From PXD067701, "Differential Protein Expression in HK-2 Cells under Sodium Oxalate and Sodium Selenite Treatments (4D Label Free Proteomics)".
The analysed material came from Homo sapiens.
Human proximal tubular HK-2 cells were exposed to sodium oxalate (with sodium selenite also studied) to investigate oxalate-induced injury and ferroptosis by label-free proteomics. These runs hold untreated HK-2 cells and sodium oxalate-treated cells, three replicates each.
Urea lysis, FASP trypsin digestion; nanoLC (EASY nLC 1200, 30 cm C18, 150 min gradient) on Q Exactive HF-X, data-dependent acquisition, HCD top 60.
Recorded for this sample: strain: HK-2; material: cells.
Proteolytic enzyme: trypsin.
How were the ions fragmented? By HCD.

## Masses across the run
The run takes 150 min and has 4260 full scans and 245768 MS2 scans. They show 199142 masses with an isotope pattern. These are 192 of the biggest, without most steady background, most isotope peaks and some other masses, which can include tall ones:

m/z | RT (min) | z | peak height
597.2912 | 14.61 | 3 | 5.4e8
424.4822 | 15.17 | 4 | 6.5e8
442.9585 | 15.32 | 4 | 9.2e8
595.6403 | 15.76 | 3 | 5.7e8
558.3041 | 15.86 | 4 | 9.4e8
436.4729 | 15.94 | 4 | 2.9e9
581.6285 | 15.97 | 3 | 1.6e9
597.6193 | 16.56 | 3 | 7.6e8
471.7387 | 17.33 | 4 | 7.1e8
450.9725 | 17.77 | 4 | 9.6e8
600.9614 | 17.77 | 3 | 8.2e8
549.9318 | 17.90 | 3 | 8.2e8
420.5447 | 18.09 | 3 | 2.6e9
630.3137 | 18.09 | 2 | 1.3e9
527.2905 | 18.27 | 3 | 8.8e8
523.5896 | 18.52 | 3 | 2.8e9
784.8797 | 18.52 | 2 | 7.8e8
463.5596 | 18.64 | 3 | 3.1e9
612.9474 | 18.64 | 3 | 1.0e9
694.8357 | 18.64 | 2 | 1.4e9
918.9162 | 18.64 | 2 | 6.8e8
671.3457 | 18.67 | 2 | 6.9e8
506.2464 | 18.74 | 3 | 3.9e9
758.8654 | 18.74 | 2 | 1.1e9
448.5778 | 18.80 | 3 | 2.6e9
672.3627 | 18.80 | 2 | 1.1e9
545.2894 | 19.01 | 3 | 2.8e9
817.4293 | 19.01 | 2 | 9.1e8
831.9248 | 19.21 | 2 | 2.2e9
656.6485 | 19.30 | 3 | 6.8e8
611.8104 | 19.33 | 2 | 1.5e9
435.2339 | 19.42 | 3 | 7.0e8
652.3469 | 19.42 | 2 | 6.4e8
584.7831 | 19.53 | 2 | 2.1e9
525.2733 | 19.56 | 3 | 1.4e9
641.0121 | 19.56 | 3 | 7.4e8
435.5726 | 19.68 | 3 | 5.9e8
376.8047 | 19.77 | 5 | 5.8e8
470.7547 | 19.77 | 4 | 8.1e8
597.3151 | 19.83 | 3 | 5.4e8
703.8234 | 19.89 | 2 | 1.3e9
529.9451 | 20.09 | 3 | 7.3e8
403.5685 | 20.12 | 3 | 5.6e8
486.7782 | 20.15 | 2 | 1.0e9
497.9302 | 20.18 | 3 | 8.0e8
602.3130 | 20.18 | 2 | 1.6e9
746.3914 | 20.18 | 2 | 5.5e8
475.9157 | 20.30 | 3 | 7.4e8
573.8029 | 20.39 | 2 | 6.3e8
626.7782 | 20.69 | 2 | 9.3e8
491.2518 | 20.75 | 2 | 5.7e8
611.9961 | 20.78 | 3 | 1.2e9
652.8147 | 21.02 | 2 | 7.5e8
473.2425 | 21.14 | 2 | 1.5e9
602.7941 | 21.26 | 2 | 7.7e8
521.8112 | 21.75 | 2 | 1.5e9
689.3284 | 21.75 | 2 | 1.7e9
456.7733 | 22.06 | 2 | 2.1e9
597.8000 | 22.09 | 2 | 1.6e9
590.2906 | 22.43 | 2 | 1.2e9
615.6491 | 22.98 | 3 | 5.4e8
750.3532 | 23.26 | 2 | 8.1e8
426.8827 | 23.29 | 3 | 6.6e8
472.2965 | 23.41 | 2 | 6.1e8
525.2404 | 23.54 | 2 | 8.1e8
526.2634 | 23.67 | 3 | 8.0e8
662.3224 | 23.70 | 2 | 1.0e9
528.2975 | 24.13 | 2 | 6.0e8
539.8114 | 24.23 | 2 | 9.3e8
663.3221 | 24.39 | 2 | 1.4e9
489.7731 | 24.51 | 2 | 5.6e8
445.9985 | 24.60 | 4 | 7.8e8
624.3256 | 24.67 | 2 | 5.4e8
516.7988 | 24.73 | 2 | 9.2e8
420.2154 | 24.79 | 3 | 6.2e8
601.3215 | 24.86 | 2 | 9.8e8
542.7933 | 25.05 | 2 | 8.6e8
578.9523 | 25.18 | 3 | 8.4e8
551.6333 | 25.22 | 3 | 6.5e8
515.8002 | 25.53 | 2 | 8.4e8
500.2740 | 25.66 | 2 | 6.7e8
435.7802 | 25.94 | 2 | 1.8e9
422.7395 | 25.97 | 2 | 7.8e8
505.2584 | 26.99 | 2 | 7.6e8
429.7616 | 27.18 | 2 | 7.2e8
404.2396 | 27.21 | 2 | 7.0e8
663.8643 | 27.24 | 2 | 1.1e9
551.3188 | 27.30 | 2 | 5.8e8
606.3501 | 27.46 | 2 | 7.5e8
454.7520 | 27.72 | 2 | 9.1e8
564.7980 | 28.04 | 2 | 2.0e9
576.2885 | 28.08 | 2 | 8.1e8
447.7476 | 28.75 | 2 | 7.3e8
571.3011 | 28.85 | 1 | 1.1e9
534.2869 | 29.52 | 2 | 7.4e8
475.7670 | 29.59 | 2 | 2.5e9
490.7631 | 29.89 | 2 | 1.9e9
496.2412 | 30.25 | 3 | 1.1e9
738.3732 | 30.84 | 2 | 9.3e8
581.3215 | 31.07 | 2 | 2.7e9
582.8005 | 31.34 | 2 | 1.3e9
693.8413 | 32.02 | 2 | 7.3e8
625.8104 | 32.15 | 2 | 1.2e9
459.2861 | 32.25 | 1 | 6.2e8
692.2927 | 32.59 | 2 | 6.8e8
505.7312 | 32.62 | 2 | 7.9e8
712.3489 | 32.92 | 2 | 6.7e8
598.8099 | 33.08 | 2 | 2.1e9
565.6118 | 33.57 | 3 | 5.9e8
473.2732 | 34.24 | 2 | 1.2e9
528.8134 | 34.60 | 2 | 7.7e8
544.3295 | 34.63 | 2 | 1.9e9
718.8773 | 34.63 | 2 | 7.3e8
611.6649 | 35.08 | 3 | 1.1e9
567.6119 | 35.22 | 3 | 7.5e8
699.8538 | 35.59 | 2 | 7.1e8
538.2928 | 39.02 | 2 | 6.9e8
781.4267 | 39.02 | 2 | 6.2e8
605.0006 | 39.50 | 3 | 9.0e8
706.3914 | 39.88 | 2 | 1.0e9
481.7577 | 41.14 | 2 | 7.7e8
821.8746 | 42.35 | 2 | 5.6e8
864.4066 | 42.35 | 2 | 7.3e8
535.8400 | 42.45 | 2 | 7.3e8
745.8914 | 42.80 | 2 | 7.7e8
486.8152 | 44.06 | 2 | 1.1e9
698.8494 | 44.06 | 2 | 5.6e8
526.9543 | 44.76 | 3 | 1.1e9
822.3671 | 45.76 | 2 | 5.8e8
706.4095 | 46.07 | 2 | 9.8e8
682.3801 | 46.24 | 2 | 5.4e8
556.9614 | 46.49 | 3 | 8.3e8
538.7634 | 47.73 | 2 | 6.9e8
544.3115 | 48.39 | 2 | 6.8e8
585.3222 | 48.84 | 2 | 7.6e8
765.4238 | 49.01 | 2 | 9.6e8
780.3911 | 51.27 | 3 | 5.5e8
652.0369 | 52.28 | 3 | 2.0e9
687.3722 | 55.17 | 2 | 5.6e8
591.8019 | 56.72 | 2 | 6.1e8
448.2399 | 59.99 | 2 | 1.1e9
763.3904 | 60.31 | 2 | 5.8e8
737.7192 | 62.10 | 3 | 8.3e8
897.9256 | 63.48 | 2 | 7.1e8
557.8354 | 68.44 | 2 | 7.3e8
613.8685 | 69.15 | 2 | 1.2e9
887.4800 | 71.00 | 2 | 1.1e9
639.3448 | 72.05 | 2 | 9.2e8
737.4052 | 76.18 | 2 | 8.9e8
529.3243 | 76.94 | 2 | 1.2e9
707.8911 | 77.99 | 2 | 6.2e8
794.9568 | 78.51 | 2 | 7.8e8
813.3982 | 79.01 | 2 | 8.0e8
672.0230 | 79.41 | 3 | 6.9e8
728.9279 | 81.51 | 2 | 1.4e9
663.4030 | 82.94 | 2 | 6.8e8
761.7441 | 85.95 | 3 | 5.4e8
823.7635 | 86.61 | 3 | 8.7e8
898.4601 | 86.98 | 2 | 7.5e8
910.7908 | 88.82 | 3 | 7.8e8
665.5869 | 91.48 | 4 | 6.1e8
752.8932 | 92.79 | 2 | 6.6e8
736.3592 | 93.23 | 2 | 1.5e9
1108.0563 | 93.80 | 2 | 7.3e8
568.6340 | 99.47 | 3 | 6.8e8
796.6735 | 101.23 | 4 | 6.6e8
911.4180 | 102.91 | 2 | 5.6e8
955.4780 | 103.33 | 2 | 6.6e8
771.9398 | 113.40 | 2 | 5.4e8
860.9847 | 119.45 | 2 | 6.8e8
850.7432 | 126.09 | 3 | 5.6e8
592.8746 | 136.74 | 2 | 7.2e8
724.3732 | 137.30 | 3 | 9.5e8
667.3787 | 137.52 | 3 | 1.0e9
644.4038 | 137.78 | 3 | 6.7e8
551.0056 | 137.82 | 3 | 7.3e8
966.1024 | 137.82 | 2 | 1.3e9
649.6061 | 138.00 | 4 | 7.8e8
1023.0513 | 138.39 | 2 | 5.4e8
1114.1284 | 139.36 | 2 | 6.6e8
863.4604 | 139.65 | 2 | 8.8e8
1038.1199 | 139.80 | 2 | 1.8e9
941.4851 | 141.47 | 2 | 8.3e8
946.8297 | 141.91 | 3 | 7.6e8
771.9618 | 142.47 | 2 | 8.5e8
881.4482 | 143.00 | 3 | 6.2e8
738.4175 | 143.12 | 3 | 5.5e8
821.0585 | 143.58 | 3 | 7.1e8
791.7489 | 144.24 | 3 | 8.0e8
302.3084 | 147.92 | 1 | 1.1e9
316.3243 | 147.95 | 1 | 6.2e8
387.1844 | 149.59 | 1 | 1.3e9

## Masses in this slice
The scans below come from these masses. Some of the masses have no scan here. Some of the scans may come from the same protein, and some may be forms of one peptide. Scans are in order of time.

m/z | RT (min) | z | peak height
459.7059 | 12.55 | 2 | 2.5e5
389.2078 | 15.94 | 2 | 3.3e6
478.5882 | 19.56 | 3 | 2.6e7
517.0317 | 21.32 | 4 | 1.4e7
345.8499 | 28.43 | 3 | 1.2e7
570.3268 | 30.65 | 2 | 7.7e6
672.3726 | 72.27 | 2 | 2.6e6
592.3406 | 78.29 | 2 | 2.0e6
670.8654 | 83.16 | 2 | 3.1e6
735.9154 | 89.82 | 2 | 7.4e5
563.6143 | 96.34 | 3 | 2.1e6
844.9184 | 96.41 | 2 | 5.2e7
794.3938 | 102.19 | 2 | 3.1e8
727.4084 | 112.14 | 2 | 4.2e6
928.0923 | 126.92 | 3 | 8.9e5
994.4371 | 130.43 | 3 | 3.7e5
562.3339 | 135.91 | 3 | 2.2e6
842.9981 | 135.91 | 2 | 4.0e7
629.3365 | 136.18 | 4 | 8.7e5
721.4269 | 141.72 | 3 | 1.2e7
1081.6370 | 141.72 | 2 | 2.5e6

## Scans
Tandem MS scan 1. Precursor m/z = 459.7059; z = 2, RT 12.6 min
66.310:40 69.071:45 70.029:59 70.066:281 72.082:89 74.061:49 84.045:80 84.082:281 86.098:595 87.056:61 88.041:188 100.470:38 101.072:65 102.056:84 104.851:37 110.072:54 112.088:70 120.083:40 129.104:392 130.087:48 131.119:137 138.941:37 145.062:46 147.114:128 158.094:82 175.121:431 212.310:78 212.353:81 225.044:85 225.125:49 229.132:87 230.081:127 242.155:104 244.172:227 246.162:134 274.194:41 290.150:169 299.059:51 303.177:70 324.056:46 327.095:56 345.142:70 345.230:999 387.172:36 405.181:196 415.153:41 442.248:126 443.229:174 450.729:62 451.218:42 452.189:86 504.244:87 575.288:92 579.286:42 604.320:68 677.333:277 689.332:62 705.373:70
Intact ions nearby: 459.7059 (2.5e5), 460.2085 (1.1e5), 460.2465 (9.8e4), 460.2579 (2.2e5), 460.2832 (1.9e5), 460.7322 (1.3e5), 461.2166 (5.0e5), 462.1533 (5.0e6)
Possible peptides:
* DNNAVDDR - 99%
From: Signal peptidase complex catalytic subunit SEC11A (SEC11A, P67812) (or a close relative)
Fragment assignments:
| m/z | ion |
|---|---|
| 175.121 | y1 |
| 405.181 | y3 |
| 88.041 | a1 |
| 290.150 | y2 |
| 230.081 | b2 |
| 575.288 | y5 |
| 72.082 | immonium V |
| 504.244 | y4 |
| 158.094 | y1-NH3 |
| 112.088 | immonium R-NH3 |
| 689.332 | y6 |
| 87.056 | immonium N |
| 327.095 | b3-NH3 |
| 387.172 | y3-H2O |

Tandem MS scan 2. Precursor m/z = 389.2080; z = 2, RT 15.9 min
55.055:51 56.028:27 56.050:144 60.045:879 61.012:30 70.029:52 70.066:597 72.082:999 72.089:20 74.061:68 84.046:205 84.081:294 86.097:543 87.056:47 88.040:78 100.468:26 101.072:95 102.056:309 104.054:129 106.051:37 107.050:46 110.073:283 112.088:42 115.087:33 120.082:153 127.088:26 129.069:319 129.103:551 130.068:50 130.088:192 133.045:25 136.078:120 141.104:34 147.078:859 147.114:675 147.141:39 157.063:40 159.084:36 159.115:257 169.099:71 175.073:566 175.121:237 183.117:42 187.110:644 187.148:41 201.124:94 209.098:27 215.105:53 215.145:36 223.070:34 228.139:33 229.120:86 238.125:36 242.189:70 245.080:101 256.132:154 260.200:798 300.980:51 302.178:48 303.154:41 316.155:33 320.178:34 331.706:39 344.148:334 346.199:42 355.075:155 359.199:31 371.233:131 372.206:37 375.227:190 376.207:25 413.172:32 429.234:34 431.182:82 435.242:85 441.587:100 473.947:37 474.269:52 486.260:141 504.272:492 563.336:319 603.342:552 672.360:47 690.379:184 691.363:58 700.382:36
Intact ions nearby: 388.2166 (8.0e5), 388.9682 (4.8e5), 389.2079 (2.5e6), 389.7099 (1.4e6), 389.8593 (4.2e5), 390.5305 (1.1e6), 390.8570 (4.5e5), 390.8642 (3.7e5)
Possible peptides:
* SSVEDIK - 98%
From: Nucleophosmin (NPM1, P06748) (or a close relative)
Fragment assignments:
| m/z | ion |
|---|---|
| 72.082 | immonium V |
| 60.045 | a1 |
| 147.078 | a2 |
| 260.200 | y2 |
| 147.114 | y1 |
| 187.110 | int(SV) |
| 175.073 | b2 |
| 603.342 | y5 |
| 129.103 | y1-H2O |
| 86.097 | immonium L/I |
| 504.272 | y4 |
| 344.148 | int(VED) |
| 102.056 | immonium E |
| 84.081 | immonium K-NH3 |
| 159.115 | int(SV-CO) |
| 84.046 | immonium E-H2O |
| 130.088 | y1-NH3 |
| 375.227 | y3 |
| 690.379 | y6 |
| 256.132 | b3-H2O |
| 486.260 | y4-H2O |
| 245.080 | int(ED) |
| 201.124 | int(VE-CO) |
| 229.120 | int(VE) |
| 431.182 | int(SVED) |
| 88.040 | immonium D |
| 169.099 | int(SV-H2O) |
| 242.189 | y2-H2O |
| 302.178 | y5++ |
| 672.360 | y6-H2O |
| 157.063 | b2-H2O |
| 316.155 | int(SVE) |

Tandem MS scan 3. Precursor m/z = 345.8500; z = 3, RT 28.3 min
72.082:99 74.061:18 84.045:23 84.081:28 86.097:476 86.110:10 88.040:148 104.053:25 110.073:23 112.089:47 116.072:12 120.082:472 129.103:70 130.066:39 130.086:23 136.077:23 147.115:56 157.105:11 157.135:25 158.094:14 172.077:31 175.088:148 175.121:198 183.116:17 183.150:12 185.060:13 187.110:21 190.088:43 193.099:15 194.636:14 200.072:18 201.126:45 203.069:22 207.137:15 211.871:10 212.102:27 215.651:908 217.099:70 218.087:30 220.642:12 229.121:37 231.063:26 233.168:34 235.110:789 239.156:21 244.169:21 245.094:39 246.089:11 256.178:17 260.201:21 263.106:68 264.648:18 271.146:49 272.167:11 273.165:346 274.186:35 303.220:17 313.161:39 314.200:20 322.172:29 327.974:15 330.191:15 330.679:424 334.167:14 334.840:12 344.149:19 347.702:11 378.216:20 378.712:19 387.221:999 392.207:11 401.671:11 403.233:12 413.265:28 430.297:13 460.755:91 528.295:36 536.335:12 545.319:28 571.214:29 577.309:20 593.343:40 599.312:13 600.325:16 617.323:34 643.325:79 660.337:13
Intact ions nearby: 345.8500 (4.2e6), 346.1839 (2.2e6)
Possible peptides:
* DFLDDVRR - 99%
From: Signal peptidase complex catalytic subunit SEC11A (SEC11A, P67812)
Fragment assignments:
| m/z | ion |
|---|---|
| 387.221 | y6++ |
| 215.651 | y3++ |
| 235.110 | a2 |
| 86.097 | immonium L/I |
| 120.082 | immonium F |
| 330.679 | y5++ |
| 273.165 | y4++ |
| 175.121 | y1 |
| 88.040 | a1 |
| 72.082 | immonium V |
| 460.755 | y7++ |
| 643.325 | y5-NH3 |
| 263.106 | b2 |
| 112.089 | immonium R-NH3 |
| 201.126 | int(LD-CO) |
| 245.094 | b2-H2O |
| 229.121 | int(LD) |
| 528.295 | y4-NH3 |
| 413.265 | y3-NH3 |
| 545.319 | y4 |
| 231.063 | int(DD) |
| 203.069 | int(DD-CO) |
| 378.216 | y6-H2O++ |
| 314.200 | y2-NH3 |
| 344.149 | int(LDD) |
| 378.712 | y6-NH3++ |
| 264.648 | y4-NH3++ |
| 256.178 | int(VR) |
| 207.137 | y3-NH3++ |
| 158.094 | y1-NH3 |
| 430.297 | y3 |

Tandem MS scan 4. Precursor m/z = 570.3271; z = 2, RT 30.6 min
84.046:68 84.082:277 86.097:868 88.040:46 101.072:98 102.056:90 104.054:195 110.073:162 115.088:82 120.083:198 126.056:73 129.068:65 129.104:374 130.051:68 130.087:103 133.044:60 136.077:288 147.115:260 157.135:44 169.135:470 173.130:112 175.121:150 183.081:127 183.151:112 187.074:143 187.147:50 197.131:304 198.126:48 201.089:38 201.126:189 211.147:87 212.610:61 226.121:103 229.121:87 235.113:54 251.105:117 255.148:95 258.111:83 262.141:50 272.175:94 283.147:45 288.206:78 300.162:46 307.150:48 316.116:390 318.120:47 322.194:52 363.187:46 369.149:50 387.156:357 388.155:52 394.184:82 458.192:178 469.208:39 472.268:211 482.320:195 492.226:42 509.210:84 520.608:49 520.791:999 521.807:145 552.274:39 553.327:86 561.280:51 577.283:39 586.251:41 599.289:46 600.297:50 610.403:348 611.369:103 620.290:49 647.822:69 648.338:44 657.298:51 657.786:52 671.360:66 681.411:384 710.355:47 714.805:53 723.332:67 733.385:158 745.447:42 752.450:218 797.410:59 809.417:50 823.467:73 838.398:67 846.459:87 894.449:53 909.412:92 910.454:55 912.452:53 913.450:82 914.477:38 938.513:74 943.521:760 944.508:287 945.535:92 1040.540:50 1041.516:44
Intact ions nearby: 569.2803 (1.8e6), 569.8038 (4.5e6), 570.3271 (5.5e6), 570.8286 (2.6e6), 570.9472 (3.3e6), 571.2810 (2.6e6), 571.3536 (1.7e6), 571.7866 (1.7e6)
Possible peptides:
* VPPILQETDK - 99%
From: Protein LYRIC (MTDH, Q86UE4)
Fragment assignments:
| m/z | ion |
|---|---|
| 520.791 | y9++ |
| 86.097 | immonium L/I |
| 943.521 | y8 |
| 169.135 | a2 |
| 129.104 | y1-H2O |
| 197.131 | b2 |
| 84.082 | immonium K-NH3 |
| 147.115 | y1 |
| 472.268 | y8++ |
| 733.385 | y6 |
| 130.087 | y1-NH3 |
| 101.072 | immonium Q |
| 102.056 | immonium E |
| 846.459 | y7 |
| 84.046 | immonium E-H2O |
| 262.141 | y2 |
| 620.290 | y5 |
| 88.040 | immonium D |
| 363.187 | y3 |
| 492.226 | y4 |

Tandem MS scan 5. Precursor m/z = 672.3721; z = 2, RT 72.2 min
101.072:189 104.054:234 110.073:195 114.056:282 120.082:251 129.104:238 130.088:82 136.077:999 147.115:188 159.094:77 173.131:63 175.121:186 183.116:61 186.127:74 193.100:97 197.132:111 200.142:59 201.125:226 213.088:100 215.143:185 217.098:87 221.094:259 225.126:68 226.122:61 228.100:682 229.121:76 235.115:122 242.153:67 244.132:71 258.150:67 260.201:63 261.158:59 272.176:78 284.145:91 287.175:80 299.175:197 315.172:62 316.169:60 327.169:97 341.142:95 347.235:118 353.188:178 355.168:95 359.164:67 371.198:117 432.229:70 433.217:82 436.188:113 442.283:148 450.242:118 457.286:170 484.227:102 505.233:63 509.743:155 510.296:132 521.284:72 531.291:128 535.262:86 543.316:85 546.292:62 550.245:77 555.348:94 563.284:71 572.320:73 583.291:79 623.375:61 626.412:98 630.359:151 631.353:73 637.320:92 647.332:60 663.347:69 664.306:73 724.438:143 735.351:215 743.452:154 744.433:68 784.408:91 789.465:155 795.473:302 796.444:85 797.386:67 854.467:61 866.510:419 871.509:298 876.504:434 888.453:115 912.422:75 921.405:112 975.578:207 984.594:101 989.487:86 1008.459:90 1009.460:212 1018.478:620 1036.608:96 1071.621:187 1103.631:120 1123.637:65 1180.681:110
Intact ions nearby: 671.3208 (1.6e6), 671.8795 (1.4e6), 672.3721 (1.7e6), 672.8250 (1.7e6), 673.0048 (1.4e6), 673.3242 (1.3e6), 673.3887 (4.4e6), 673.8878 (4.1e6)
Possible peptides:
* YGSGLAATLYSLK - 99%
From: Hydroxymethylglutaryl-CoA synthase, cytoplasmic (HMGCS1, Q01581)
Fragment assignments:
| m/z | ion |
|---|---|
| 136.077 | immonium Y |
| 866.510 | y8 |
| 795.473 | y7 |
| 221.094 | b2 |
| 129.104 | y1-H2O |
| 147.115 | y1 |
| 724.438 | y6 |
| 510.296 | y4 |
| 347.235 | y3 |
| 1180.681 | y12 |
| 193.100 | a2 |
| 1036.608 | y10 |
| 130.088 | y1-NH3 |
| 244.132 | int(AAT) |
| 663.347 | precursor-H2O++ |
| 258.150 | int(SGL) |
| 242.153 | int(GLA) |
| 1123.637 | y11 |
| 260.201 | y2 |
| 315.172 | int(GSGL) |
| 226.122 | int(AAT-H2O) |
| 623.375 | y5 |

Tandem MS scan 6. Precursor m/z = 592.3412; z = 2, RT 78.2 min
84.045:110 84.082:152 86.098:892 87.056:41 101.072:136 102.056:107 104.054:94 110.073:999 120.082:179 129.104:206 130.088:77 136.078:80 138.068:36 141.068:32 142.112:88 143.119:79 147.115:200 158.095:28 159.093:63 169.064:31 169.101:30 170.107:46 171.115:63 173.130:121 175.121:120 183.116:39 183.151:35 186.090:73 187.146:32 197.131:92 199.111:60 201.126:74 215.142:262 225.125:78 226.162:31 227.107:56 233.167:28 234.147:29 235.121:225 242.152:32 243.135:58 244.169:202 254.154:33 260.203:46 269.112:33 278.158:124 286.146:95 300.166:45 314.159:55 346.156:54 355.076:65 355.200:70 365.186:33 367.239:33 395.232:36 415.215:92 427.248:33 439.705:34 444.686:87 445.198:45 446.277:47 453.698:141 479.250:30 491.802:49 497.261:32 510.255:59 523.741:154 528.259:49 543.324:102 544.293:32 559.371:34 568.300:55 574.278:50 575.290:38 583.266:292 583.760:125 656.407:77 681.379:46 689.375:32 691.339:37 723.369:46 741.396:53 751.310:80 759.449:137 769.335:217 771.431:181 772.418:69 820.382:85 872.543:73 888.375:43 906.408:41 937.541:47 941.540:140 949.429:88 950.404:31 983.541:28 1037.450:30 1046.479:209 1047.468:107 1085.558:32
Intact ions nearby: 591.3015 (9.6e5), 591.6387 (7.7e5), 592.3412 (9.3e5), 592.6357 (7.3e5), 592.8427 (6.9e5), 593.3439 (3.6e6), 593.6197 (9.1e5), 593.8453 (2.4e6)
Possible peptides:
* ELGLDLGLEPK - 99%
From: Protein LYRIC (MTDH, Q86UE4)
Fragment assignments:
| m/z | ion |
|---|---|
| 86.098 | immonium L/I |
| 215.142 | a2 |
| 129.104 | y1-H2O |
| 244.169 | y2 |
| 147.115 | y1 |
| 771.431 | y7 |
| 84.082 | immonium K-NH3 |
| 941.540 | y9 |
| 84.045 | immonium E-H2O |
| 102.056 | a1 |
| 543.324 | y5 |
| 225.125 | b2-H2O |
| 656.407 | y6 |
| 130.088 | y1-NH3 |
| 355.200 | y3-H2O |
| 510.255 | b5-H2O |
| 243.135 | b2 |
| 395.232 | b4-H2O |

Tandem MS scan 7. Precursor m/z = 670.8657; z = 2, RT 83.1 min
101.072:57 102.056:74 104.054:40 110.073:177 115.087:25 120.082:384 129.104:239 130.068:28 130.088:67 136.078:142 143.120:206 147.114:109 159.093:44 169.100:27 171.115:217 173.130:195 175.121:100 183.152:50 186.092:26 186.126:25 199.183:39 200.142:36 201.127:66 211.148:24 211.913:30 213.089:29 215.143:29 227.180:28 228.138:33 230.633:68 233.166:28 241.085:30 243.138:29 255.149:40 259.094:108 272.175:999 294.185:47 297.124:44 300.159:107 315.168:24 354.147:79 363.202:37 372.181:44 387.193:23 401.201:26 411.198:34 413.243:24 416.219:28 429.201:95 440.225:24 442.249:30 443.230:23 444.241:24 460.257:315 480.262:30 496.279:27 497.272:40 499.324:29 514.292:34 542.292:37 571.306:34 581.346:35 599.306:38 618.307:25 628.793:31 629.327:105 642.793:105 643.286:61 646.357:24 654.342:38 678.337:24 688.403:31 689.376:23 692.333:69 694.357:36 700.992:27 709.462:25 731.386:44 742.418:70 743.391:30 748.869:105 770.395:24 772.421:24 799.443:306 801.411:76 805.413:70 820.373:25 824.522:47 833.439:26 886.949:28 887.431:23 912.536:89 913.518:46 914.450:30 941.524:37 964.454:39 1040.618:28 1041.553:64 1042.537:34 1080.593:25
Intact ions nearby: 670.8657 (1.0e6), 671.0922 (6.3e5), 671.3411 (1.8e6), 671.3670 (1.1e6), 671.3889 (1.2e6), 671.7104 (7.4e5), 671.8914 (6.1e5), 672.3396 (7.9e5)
Possible peptides:
* GLEELGIELDPR - 99%
From: Dihydrolipoyl dehydrogenase, mitochondrial (DLD, P09622)
Fragment assignments:
| m/z | ion |
|---|---|
| 272.175 | y2 |
| 799.443 | y7 |
| 171.115 | b2 |
| 143.120 | a2 |
| 300.159 | b3 |
| 629.327 | y5 |
| 175.121 | y1 |
| 429.201 | b4 |
| 912.536 | y8 |
| 102.056 | immonium E |
| 742.418 | y6 |
| 1041.553 | y9 |
| 372.181 | int(LEE) |
| 255.149 | y2-NH3 |
| 599.306 | b6 |
| 363.202 | y6-NH3++ |
| 542.292 | b5 |
| 514.292 | a5 |
| 411.198 | b4-H2O |
| 413.243 | int(ELGI) |
| 387.193 | y3 |

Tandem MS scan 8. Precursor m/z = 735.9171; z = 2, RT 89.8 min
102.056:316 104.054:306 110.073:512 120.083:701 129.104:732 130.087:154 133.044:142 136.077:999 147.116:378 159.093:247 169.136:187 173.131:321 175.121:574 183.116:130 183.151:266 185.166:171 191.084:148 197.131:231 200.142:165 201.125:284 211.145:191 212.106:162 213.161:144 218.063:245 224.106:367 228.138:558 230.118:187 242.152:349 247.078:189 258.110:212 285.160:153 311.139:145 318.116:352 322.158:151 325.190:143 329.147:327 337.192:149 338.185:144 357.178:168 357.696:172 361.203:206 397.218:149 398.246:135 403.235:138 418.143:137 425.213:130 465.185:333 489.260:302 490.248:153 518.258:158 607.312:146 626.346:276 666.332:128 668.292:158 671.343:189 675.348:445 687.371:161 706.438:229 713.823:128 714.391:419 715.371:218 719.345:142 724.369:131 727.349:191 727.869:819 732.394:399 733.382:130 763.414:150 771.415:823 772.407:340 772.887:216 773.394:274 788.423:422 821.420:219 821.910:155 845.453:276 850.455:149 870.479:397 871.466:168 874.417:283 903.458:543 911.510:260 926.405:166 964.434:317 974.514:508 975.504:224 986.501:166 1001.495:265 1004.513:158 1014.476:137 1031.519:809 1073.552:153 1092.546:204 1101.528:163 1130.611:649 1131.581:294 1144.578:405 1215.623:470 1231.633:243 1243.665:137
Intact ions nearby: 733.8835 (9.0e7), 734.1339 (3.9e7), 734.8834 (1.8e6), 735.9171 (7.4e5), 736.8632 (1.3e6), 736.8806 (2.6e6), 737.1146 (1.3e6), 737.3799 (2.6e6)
Possible peptides:
* AGVIGVELGSVWQR - 99%
From: Dihydrolipoyl dehydrogenase, mitochondrial (DLD, P09622)
Fragment assignments:
| m/z | ion |
|---|---|
| 1130.611 | y10 |
| 175.121 | y1 |
| 228.138 | b3 |
| 974.514 | y8 |
| 675.348 | y5 |
| 732.394 | y6 |
| 102.056 | immonium E |
| 489.260 | y3 |
| 626.346 | b7 |
| 845.453 | y7 |
| 159.093 | immonium W |
| 715.371 | y6-NH3 |
| 200.142 | a3 |
| 1073.552 | y9 |
| 1243.665 | y11 |
| 398.246 | b5 |

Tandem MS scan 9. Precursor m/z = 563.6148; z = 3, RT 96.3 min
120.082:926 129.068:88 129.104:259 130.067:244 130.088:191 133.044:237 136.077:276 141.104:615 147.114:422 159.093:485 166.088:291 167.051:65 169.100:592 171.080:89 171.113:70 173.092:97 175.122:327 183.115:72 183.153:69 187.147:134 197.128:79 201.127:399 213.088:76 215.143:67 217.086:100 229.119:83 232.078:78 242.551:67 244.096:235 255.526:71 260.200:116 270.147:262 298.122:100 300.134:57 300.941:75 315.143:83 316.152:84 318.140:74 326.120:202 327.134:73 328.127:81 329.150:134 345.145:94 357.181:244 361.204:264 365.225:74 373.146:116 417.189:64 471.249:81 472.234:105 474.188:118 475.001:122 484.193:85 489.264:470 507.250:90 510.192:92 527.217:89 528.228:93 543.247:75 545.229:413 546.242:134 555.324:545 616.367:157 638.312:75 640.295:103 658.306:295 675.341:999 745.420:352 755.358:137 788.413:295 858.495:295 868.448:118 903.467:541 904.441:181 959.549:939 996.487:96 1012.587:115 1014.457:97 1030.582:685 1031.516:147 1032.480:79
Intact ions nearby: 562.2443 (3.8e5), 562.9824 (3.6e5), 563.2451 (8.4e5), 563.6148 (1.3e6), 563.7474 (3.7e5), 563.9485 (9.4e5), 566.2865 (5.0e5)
Possible peptides:
* TDQEAIQDLWQWR - 99%
From: Nucleophosmin (NPM1, P06748)
Fragment assignments:
| m/z | ion |
|---|---|
| 675.341 | y4 |
| 903.467 | y6 |
| 159.093 | immonium W |
| 489.264 | y3 |
| 545.229 | b5 |
| 175.122 | y1 |
| 658.306 | b6 |
| 788.413 | y5 |
| 361.204 | y2 |
| 357.181 | int(IQD) |
| 1031.516 | y7 |
| 329.150 | int(QEA) |
| 474.188 | b4 |
| 472.234 | y3-NH3 |
| 640.295 | b6-H2O |
| 217.086 | b2 |
| 1014.457 | b9 |
| 996.487 | b9-H2O |
| 345.145 | b3 |
| 507.250 | y7-H2O++ |
| 527.217 | b5-H2O |
| 471.249 | y3-H2O |
| 327.134 | b3-H2O |

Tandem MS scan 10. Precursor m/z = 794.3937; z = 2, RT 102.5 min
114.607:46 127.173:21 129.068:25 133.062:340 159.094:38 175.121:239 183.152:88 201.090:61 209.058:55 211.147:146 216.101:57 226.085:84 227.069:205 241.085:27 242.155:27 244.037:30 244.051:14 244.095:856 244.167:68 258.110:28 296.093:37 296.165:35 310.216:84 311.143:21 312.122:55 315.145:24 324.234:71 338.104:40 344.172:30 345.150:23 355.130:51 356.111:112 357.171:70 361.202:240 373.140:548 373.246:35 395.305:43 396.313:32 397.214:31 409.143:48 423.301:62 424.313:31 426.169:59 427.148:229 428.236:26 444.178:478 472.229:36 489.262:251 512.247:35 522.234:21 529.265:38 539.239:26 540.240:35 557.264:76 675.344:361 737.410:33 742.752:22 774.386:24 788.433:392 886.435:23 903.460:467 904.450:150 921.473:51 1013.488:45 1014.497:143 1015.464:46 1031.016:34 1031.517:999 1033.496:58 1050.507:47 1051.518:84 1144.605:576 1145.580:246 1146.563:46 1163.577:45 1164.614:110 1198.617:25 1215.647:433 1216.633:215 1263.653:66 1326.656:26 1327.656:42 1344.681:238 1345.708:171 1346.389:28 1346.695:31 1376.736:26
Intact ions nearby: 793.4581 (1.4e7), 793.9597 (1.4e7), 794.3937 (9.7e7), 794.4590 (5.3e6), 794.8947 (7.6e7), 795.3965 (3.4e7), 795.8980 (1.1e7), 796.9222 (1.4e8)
Against scan 9, this peptide measures about 101.05 Da lighter. The peaks in common include that scan's y1, y2, y3, y4, y6 and y7. Moved by the same mass: scan 9's b3 to 244.095 (b2 here), b4 to 373.140 (b3 here), b5 to 444.178 (b4 here), b6 to 557.264 (b5 here).
Possible peptides:
* DQEAIQDLWQWR - 99%
From: Nucleophosmin (NPM1, P06748)
Fragment assignments:
| m/z | ion |
|---|---|
| 1031.517 | y7 |
| 244.095 | b2 |
| 1144.605 | y8 |
| 373.140 | b3 |
| 444.178 | b4 |
| 903.460 | y6 |
| 1215.647 | y9 |
| 788.433 | y5 |
| 675.344 | y4 |
| 489.262 | y3 |
| 361.202 | y2 |
| 175.121 | y1 |
| 1344.681 | y10 |
| 427.148 | b4-NH3 |
| 227.069 | b2-NH3 |
| 1014.497 | y7-NH3 |
| 356.111 | b3-NH3 |
| 226.085 | b2-H2O |
| 557.264 | b5 |
| 201.090 | int(EA) |
| 426.169 | b4-H2O |
| 216.101 | a2 |
| 355.130 | b3-H2O |
| 1327.656 | y10-NH3 |
| 529.265 | a5 |
| 159.094 | immonium W |
| 472.229 | y3-NH3 |
| 540.240 | b5-NH3 |
| 344.172 | y2-NH3 |
| 258.110 | int(QE) |
| 242.155 | int(IQ) |
| 428.236 | int(LWQ) |
| 1198.617 | y9-NH3 |
| 886.435 | y6-NH3 |

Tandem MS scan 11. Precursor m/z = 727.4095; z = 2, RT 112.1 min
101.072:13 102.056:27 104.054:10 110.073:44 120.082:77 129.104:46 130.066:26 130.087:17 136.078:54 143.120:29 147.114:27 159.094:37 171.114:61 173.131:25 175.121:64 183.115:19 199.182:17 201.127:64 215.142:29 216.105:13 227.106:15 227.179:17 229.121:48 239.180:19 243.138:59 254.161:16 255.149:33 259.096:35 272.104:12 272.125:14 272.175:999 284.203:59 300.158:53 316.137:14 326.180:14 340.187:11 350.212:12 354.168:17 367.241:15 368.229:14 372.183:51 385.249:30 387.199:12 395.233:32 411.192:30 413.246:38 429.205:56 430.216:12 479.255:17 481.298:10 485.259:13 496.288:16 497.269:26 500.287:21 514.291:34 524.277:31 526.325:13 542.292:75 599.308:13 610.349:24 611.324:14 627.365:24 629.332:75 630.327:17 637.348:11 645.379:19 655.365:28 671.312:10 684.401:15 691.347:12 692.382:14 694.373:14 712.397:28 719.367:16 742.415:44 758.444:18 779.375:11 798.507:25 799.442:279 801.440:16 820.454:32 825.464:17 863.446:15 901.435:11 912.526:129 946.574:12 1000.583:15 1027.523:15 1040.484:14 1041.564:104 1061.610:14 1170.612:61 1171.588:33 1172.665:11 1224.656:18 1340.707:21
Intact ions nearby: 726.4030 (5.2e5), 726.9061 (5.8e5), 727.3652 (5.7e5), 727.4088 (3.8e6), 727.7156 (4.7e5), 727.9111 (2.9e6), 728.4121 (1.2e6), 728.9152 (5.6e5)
Against scan 7, the neutral mass is about 113.09 Da heavier. Recurring here: scan 7's y1, y2, y3, y5, y6, y7, y8 and y9. Shifted by that mass: scan 7's b2 to 284.203 (b3 here), b3 to 413.246 (b4 here), b4 to 542.292 (b5 here), b5 to 655.365 (b6 here), b6 to 712.397 (b7 here).
Possible peptides:
* LGLEELGIELDPR - 99%
From: Dihydrolipoyl dehydrogenase, mitochondrial (DLD, P09622)
Fragment assignments:
| m/z | ion |
|---|---|
| 272.175 | y2 |
| 799.442 | y7 |
| 912.526 | y8 |
| 1041.564 | y9 |
| 542.292 | b5 |
| 629.332 | y5 |
| 175.121 | y1 |
| 201.127 | int(LD-CO) |
| 1170.612 | y10 |
| 171.114 | b2 |
| 243.138 | int(LE) |
| 284.203 | b3 |
| 429.205 | int(GLEE) |
| 300.158 | int(GLE) |
| 372.183 | int(LEE) |
| 229.121 | int(LD) |
| 742.415 | y6 |
| 413.246 | b4 |
| 259.096 | int(EE) |
| 514.291 | a5 |
| 255.149 | y2-NH3 |
| 395.233 | b4-H2O |
| 524.277 | b5-H2O |
| 385.249 | a4 |
| 143.120 | a2 |
| 215.142 | int(LE-CO) |
| 712.397 | b7 |
| 655.365 | b6 |
| 102.056 | immonium E |
| 1340.707 | y12 |
| 500.287 | y4 |
| 354.168 | int(LEE-H2O) |
| 254.161 | y2-H2O |
| 684.401 | a7 |
| 694.373 | b7-H2O |
| 611.324 | y5-H2O |
| 387.199 | y3 |

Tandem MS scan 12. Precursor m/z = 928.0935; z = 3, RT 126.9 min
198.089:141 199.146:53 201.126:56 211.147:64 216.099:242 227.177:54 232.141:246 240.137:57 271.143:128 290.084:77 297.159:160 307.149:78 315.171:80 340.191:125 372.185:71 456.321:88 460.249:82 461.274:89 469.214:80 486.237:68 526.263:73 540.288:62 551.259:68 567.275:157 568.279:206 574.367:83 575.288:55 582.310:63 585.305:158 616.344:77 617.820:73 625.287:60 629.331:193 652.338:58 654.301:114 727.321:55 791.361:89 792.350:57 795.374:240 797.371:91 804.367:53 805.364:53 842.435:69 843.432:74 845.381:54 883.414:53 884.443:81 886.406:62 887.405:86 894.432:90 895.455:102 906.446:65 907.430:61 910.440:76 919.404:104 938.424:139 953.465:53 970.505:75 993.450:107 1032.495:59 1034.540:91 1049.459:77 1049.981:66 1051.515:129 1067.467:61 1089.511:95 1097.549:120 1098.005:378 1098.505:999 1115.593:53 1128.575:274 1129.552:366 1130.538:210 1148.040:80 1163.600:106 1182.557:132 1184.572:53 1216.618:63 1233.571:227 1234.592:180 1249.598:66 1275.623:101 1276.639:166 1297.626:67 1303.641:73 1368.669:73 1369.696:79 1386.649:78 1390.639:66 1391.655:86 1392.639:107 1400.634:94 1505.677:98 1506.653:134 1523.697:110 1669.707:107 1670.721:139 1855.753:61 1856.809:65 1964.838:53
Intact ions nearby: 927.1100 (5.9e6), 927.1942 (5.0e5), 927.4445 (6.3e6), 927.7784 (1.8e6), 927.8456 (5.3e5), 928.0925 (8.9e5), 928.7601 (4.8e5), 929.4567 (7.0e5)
Possible peptides:
* EGNDKDFTLNDFGFMIFHSPYC(cam)K - 90%
From: Hydroxymethylglutaryl-CoA synthase, cytoplasmic (HMGCS1, Q01581)
Fragment assignments:
| m/z | ion |
|---|---|
| 567.275 | y4 |
| 938.424 | y7 |
| 1182.557 | y9 |
| 1051.515 | y8 |
| 654.301 | y5 |
| 791.361 | y6 |
| 1148.040 | b20-H2O++ |
| 1386.649 | y11 |
| 307.149 | y2 |
| 526.263 | y8++ |
| 625.287 | b11++ |
| 792.350 | b14-NH3++ |
| 727.321 | b13++ |

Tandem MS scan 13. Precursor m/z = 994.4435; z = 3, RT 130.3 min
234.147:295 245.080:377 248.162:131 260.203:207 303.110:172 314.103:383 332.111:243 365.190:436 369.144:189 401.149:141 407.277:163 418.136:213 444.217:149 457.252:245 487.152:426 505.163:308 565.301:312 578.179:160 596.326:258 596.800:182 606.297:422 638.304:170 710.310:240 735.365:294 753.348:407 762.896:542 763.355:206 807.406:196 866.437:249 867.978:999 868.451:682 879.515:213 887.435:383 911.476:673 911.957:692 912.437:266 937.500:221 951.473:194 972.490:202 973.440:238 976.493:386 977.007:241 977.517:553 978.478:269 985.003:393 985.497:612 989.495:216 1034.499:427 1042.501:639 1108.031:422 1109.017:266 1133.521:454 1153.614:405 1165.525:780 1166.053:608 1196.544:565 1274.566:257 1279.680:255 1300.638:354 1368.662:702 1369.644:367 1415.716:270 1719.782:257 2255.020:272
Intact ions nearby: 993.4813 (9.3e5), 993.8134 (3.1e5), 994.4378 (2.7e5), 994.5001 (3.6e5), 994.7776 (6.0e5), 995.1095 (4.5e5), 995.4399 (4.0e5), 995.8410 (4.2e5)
Possible peptides:
* (ac)-MEDSM(ox)DMDM(ox)SPLRPQNYLFGC(cam)ELK - 70%
* (ac)-MEDSM(ox)DM(ox)DMSPLRPQNYLFGC(cam)ELK - 20%
The fragments leave the site open.
From: Nucleophosmin (NPM1, P06748)
Fragment assignments for the leading candidate:
| m/z | ion |
|---|---|
| 1165.525 | y19++ |
| 1368.662 | y11 |
| 911.476 | y15++ |
| 1042.501 | y17++ |
| 985.497 | y16++ iso1 |
| 762.896 | y12++ |
| 487.152 | b4-H2O |
| 1108.031 | y18++ |
| 606.297 | y5 |
| 753.348 | y6 |
| 985.003 | y16++ |
| 976.493 | y16-NH3++ |
| 505.163 | b4 |
| 735.365 | y6-H2O |
| 866.437 | y7 |
| 332.111 | int(EDS) |
| 418.136 | b3 |
| 260.203 | y2 |

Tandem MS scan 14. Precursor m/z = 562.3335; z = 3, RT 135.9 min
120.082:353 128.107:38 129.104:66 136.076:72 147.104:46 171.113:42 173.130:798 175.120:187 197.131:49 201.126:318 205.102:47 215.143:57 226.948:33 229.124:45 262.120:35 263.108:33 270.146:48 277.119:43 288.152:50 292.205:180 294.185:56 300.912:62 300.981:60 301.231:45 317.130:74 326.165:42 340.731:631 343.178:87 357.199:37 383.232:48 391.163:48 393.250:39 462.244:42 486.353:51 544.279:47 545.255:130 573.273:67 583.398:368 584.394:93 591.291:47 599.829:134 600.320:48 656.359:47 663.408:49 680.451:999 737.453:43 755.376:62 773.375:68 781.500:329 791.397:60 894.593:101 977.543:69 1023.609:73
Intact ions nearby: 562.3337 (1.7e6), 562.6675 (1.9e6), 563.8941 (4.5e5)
Possible peptides:
* TVSLGGFEITPPVVLR - 99%
From: Nucleophosmin (NPM1, P06748)
Fragment assignments:
| m/z | ion |
|---|---|
| 680.451 | y6 |
| 173.130 | a2 |
| 340.731 | y6++ |
| 583.398 | y5 |
| 120.082 | immonium F |
| 781.500 | y7 |
| 201.126 | b2 |
| 175.120 | y1 |
| 292.205 | y5++ |
| 894.593 | y8 |
| 1023.609 | y9 |
| 773.375 | b8-H2O |
| 791.397 | b8 |
| 294.185 | int(PPV) |
| 486.353 | y4 |
| 288.152 | b3 |
| 663.408 | y6-NH3 |
| 197.131 | int(PV) |
| 391.163 | int(GGFE) |
| 383.232 | b4-H2O |
| 270.146 | b3-H2O |
| 277.119 | int(FE) |
| 171.113 | int(LG) |
| 393.250 | int(PPVV) |
| 262.120 | int(GGF) |

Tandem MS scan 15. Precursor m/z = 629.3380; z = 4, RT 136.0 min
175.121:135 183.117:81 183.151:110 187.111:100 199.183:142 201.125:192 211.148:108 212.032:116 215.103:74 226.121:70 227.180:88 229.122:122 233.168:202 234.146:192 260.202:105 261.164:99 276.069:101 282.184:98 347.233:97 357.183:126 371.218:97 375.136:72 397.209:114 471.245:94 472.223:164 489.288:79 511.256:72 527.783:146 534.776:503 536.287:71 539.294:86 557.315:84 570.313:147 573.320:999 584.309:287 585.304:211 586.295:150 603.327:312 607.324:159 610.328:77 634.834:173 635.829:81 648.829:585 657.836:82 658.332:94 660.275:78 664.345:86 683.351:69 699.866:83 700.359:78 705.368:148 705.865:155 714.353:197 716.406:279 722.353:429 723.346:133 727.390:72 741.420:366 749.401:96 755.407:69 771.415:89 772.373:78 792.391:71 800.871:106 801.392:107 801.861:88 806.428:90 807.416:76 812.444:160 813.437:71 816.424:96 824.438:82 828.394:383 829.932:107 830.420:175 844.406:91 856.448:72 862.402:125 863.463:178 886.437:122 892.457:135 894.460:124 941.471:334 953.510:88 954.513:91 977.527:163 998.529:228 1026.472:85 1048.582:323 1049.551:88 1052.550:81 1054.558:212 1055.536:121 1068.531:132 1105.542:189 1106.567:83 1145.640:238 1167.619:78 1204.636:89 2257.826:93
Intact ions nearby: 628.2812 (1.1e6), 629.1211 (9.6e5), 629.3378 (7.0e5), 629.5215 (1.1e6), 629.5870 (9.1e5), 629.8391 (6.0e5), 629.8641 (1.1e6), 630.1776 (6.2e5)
Possible peptides:
* LGADVTAVEFLGHVGGVGIDMEISK - 90%
From: Dihydrolipoyl dehydrogenase, mitochondrial (DLD, P09622)
Fragment assignments:
| m/z | ion |
|---|---|
| 722.353 | y6 |
| 234.146 | y2 |
| 1105.542 | y11 |
| 607.324 | y5 |
| 705.865 | b14++ iso1 |
| 705.368 | b14++ |
| 892.457 | y8 |
| 357.183 | b4 |
| 894.460 | y17++ |
| 829.932 | y16++ |
| 347.233 | y3 |
| 954.513 | b20++ |
| 1204.636 | y12 |
| 539.294 | b6-H2O |
| 699.866 | y14++ |
| 610.328 | b7-H2O |
| 856.448 | b9 |
| 727.390 | b8 |

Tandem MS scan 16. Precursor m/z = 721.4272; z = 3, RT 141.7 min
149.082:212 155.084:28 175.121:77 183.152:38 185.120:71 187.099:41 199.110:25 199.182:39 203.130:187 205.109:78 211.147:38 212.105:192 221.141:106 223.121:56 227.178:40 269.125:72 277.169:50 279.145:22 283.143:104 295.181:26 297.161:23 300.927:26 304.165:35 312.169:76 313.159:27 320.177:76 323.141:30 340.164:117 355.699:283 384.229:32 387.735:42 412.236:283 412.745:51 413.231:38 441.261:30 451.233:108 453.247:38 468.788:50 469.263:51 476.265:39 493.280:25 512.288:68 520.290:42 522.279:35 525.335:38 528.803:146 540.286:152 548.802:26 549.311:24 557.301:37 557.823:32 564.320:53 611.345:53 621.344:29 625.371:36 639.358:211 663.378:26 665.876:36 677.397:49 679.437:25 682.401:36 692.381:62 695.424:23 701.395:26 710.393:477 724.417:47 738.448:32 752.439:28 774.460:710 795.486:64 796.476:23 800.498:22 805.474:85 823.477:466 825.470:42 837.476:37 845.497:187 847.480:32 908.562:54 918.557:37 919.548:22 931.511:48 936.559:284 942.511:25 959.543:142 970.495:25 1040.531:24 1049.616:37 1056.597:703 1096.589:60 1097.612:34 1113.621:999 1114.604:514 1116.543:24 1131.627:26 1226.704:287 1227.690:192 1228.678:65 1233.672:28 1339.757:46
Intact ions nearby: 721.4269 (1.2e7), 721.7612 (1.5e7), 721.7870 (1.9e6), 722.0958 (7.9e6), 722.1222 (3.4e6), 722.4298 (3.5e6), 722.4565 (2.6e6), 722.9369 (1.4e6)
Possible peptides:
* PTGGVGAVALLIGPNAPLIFER - 99%
From: Hydroxymethylglutaryl-CoA synthase, cytoplasmic (HMGCS1, Q01581)
Fragment assignments:
| m/z | ion |
|---|---|
| 1113.621 | y10 |
| 774.460 | y6 |
| 1056.597 | y9 |
| 710.393 | b9 |
| 823.477 | b10 |
| 1226.704 | y11 |
| 936.559 | b11 |
| 639.358 | b8 |
| 212.105 | int(PN) |
| 845.497 | y7 |
| 540.286 | b7 |
| 528.803 | y9++ |
| 959.543 | y8 |
| 340.164 | int(GPNA) |
| 451.233 | y3 |
| 283.143 | int(PNA) |
| 805.474 | b10-H2O |
| 175.121 | y1 |
| 269.125 | int(GPN) |
| 512.288 | a7 |
| 795.486 | a10 |
| 692.381 | b9-H2O |
| 1096.589 | y10-NH3 |
| 908.562 | a11 |
| 564.320 | y4 |
| 677.397 | y5 |
| 387.735 | y6++ |
| 520.290 | y9-NH3++ |
| 227.178 | int(LL) |
| 199.182 | int(LL-CO) |
| 183.152 | int(PL-CO) |
| 211.147 | int(PL) |
| 918.557 | b11-H2O |
| 304.165 | y2 |
| 522.279 | b7-H2O |
| 621.344 | b8-H2O |
| 155.084 | int(GP) |
| 313.159 | b4 |
| 548.802 | y10-NH3++ |
| 942.511 | y8-NH3 |
| 199.110 | b2 |
| 493.280 | int(PNAPL) |

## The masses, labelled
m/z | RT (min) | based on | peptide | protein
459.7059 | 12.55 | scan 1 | DNNAVDDR | SEC11A (or a close relative)
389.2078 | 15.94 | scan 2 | SSVEDIK | NPM1 (or a close relative)
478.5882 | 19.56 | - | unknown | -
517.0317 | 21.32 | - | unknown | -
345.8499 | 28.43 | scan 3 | DFLDDVRR | SEC11A
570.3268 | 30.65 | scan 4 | VPPILQETDK | MTDH
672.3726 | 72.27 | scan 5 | YGSGLAATLYSLK | HMGCS1
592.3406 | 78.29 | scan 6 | ELGLDLGLEPK | MTDH
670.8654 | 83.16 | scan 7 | GLEELGIELDPR | DLD
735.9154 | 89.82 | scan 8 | AGVIGVELGSVWQR | DLD
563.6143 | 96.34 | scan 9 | TDQEAIQDLWQWR | NPM1
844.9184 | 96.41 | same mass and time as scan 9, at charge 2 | TDQEAIQDLWQWR | NPM1
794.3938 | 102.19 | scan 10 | DQEAIQDLWQWR | NPM1
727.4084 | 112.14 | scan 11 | LGLEELGIELDPR | DLD
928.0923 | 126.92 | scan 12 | EGNDKDFTLNDFGFMIFHSPYC(cam)K | HMGCS1
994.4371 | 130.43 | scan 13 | (ac)-MEDSM(ox)DMDM(ox)SPLRPQNYLFGC(cam)ELK (site uncertain) | NPM1
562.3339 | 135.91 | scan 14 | TVSLGGFEITPPVVLR | NPM1
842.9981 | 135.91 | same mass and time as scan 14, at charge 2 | TVSLGGFEITPPVVLR | NPM1
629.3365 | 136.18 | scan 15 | LGADVTAVEFLGHVGGVGIDMEISK | DLD
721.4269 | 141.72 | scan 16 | PTGGVGAVALLIGPNAPLIFER | HMGCS1
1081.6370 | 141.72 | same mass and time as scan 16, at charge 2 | PTGGVGAVALLIGPNAPLIFER | HMGCS1

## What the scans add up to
- Scans 1 and 3: 2 peptides of Signal peptidase complex catalytic subunit SEC11A (SEC11A, P67812). These scans cover residues 5-12 and 116-123 of its 179 residues. 1 of the peptides could also come from a close relative.
- Scans 2, 9, 10, 13 and 14: 5 peptides of Nucleophosmin (NPM1, P06748). These scans cover residues 1-24, 86-101, 242-248 and 279-291 of its 294 residues. 1 of the peptides could also come from a close relative.
- Scans 4 and 6: 2 peptides of Protein LYRIC (MTDH, Q86UE4). These scans cover residues 35-45 and 536-545 of its 582 residues.
- Scans 5, 12 and 16: 3 peptides of Hydroxymethylglutaryl-CoA synthase, cytoplasmic (HMGCS1, Q01581). These scans cover residues 170-191, 247-269 and 375-387 of its 520 residues.
- Scans 7, 8, 11 and 15: 4 peptides of Dihydrolipoyl dehydrogenase, mitochondrial (DLD, P09622). These scans cover residues 221-259 and 322-334 of its 509 residues.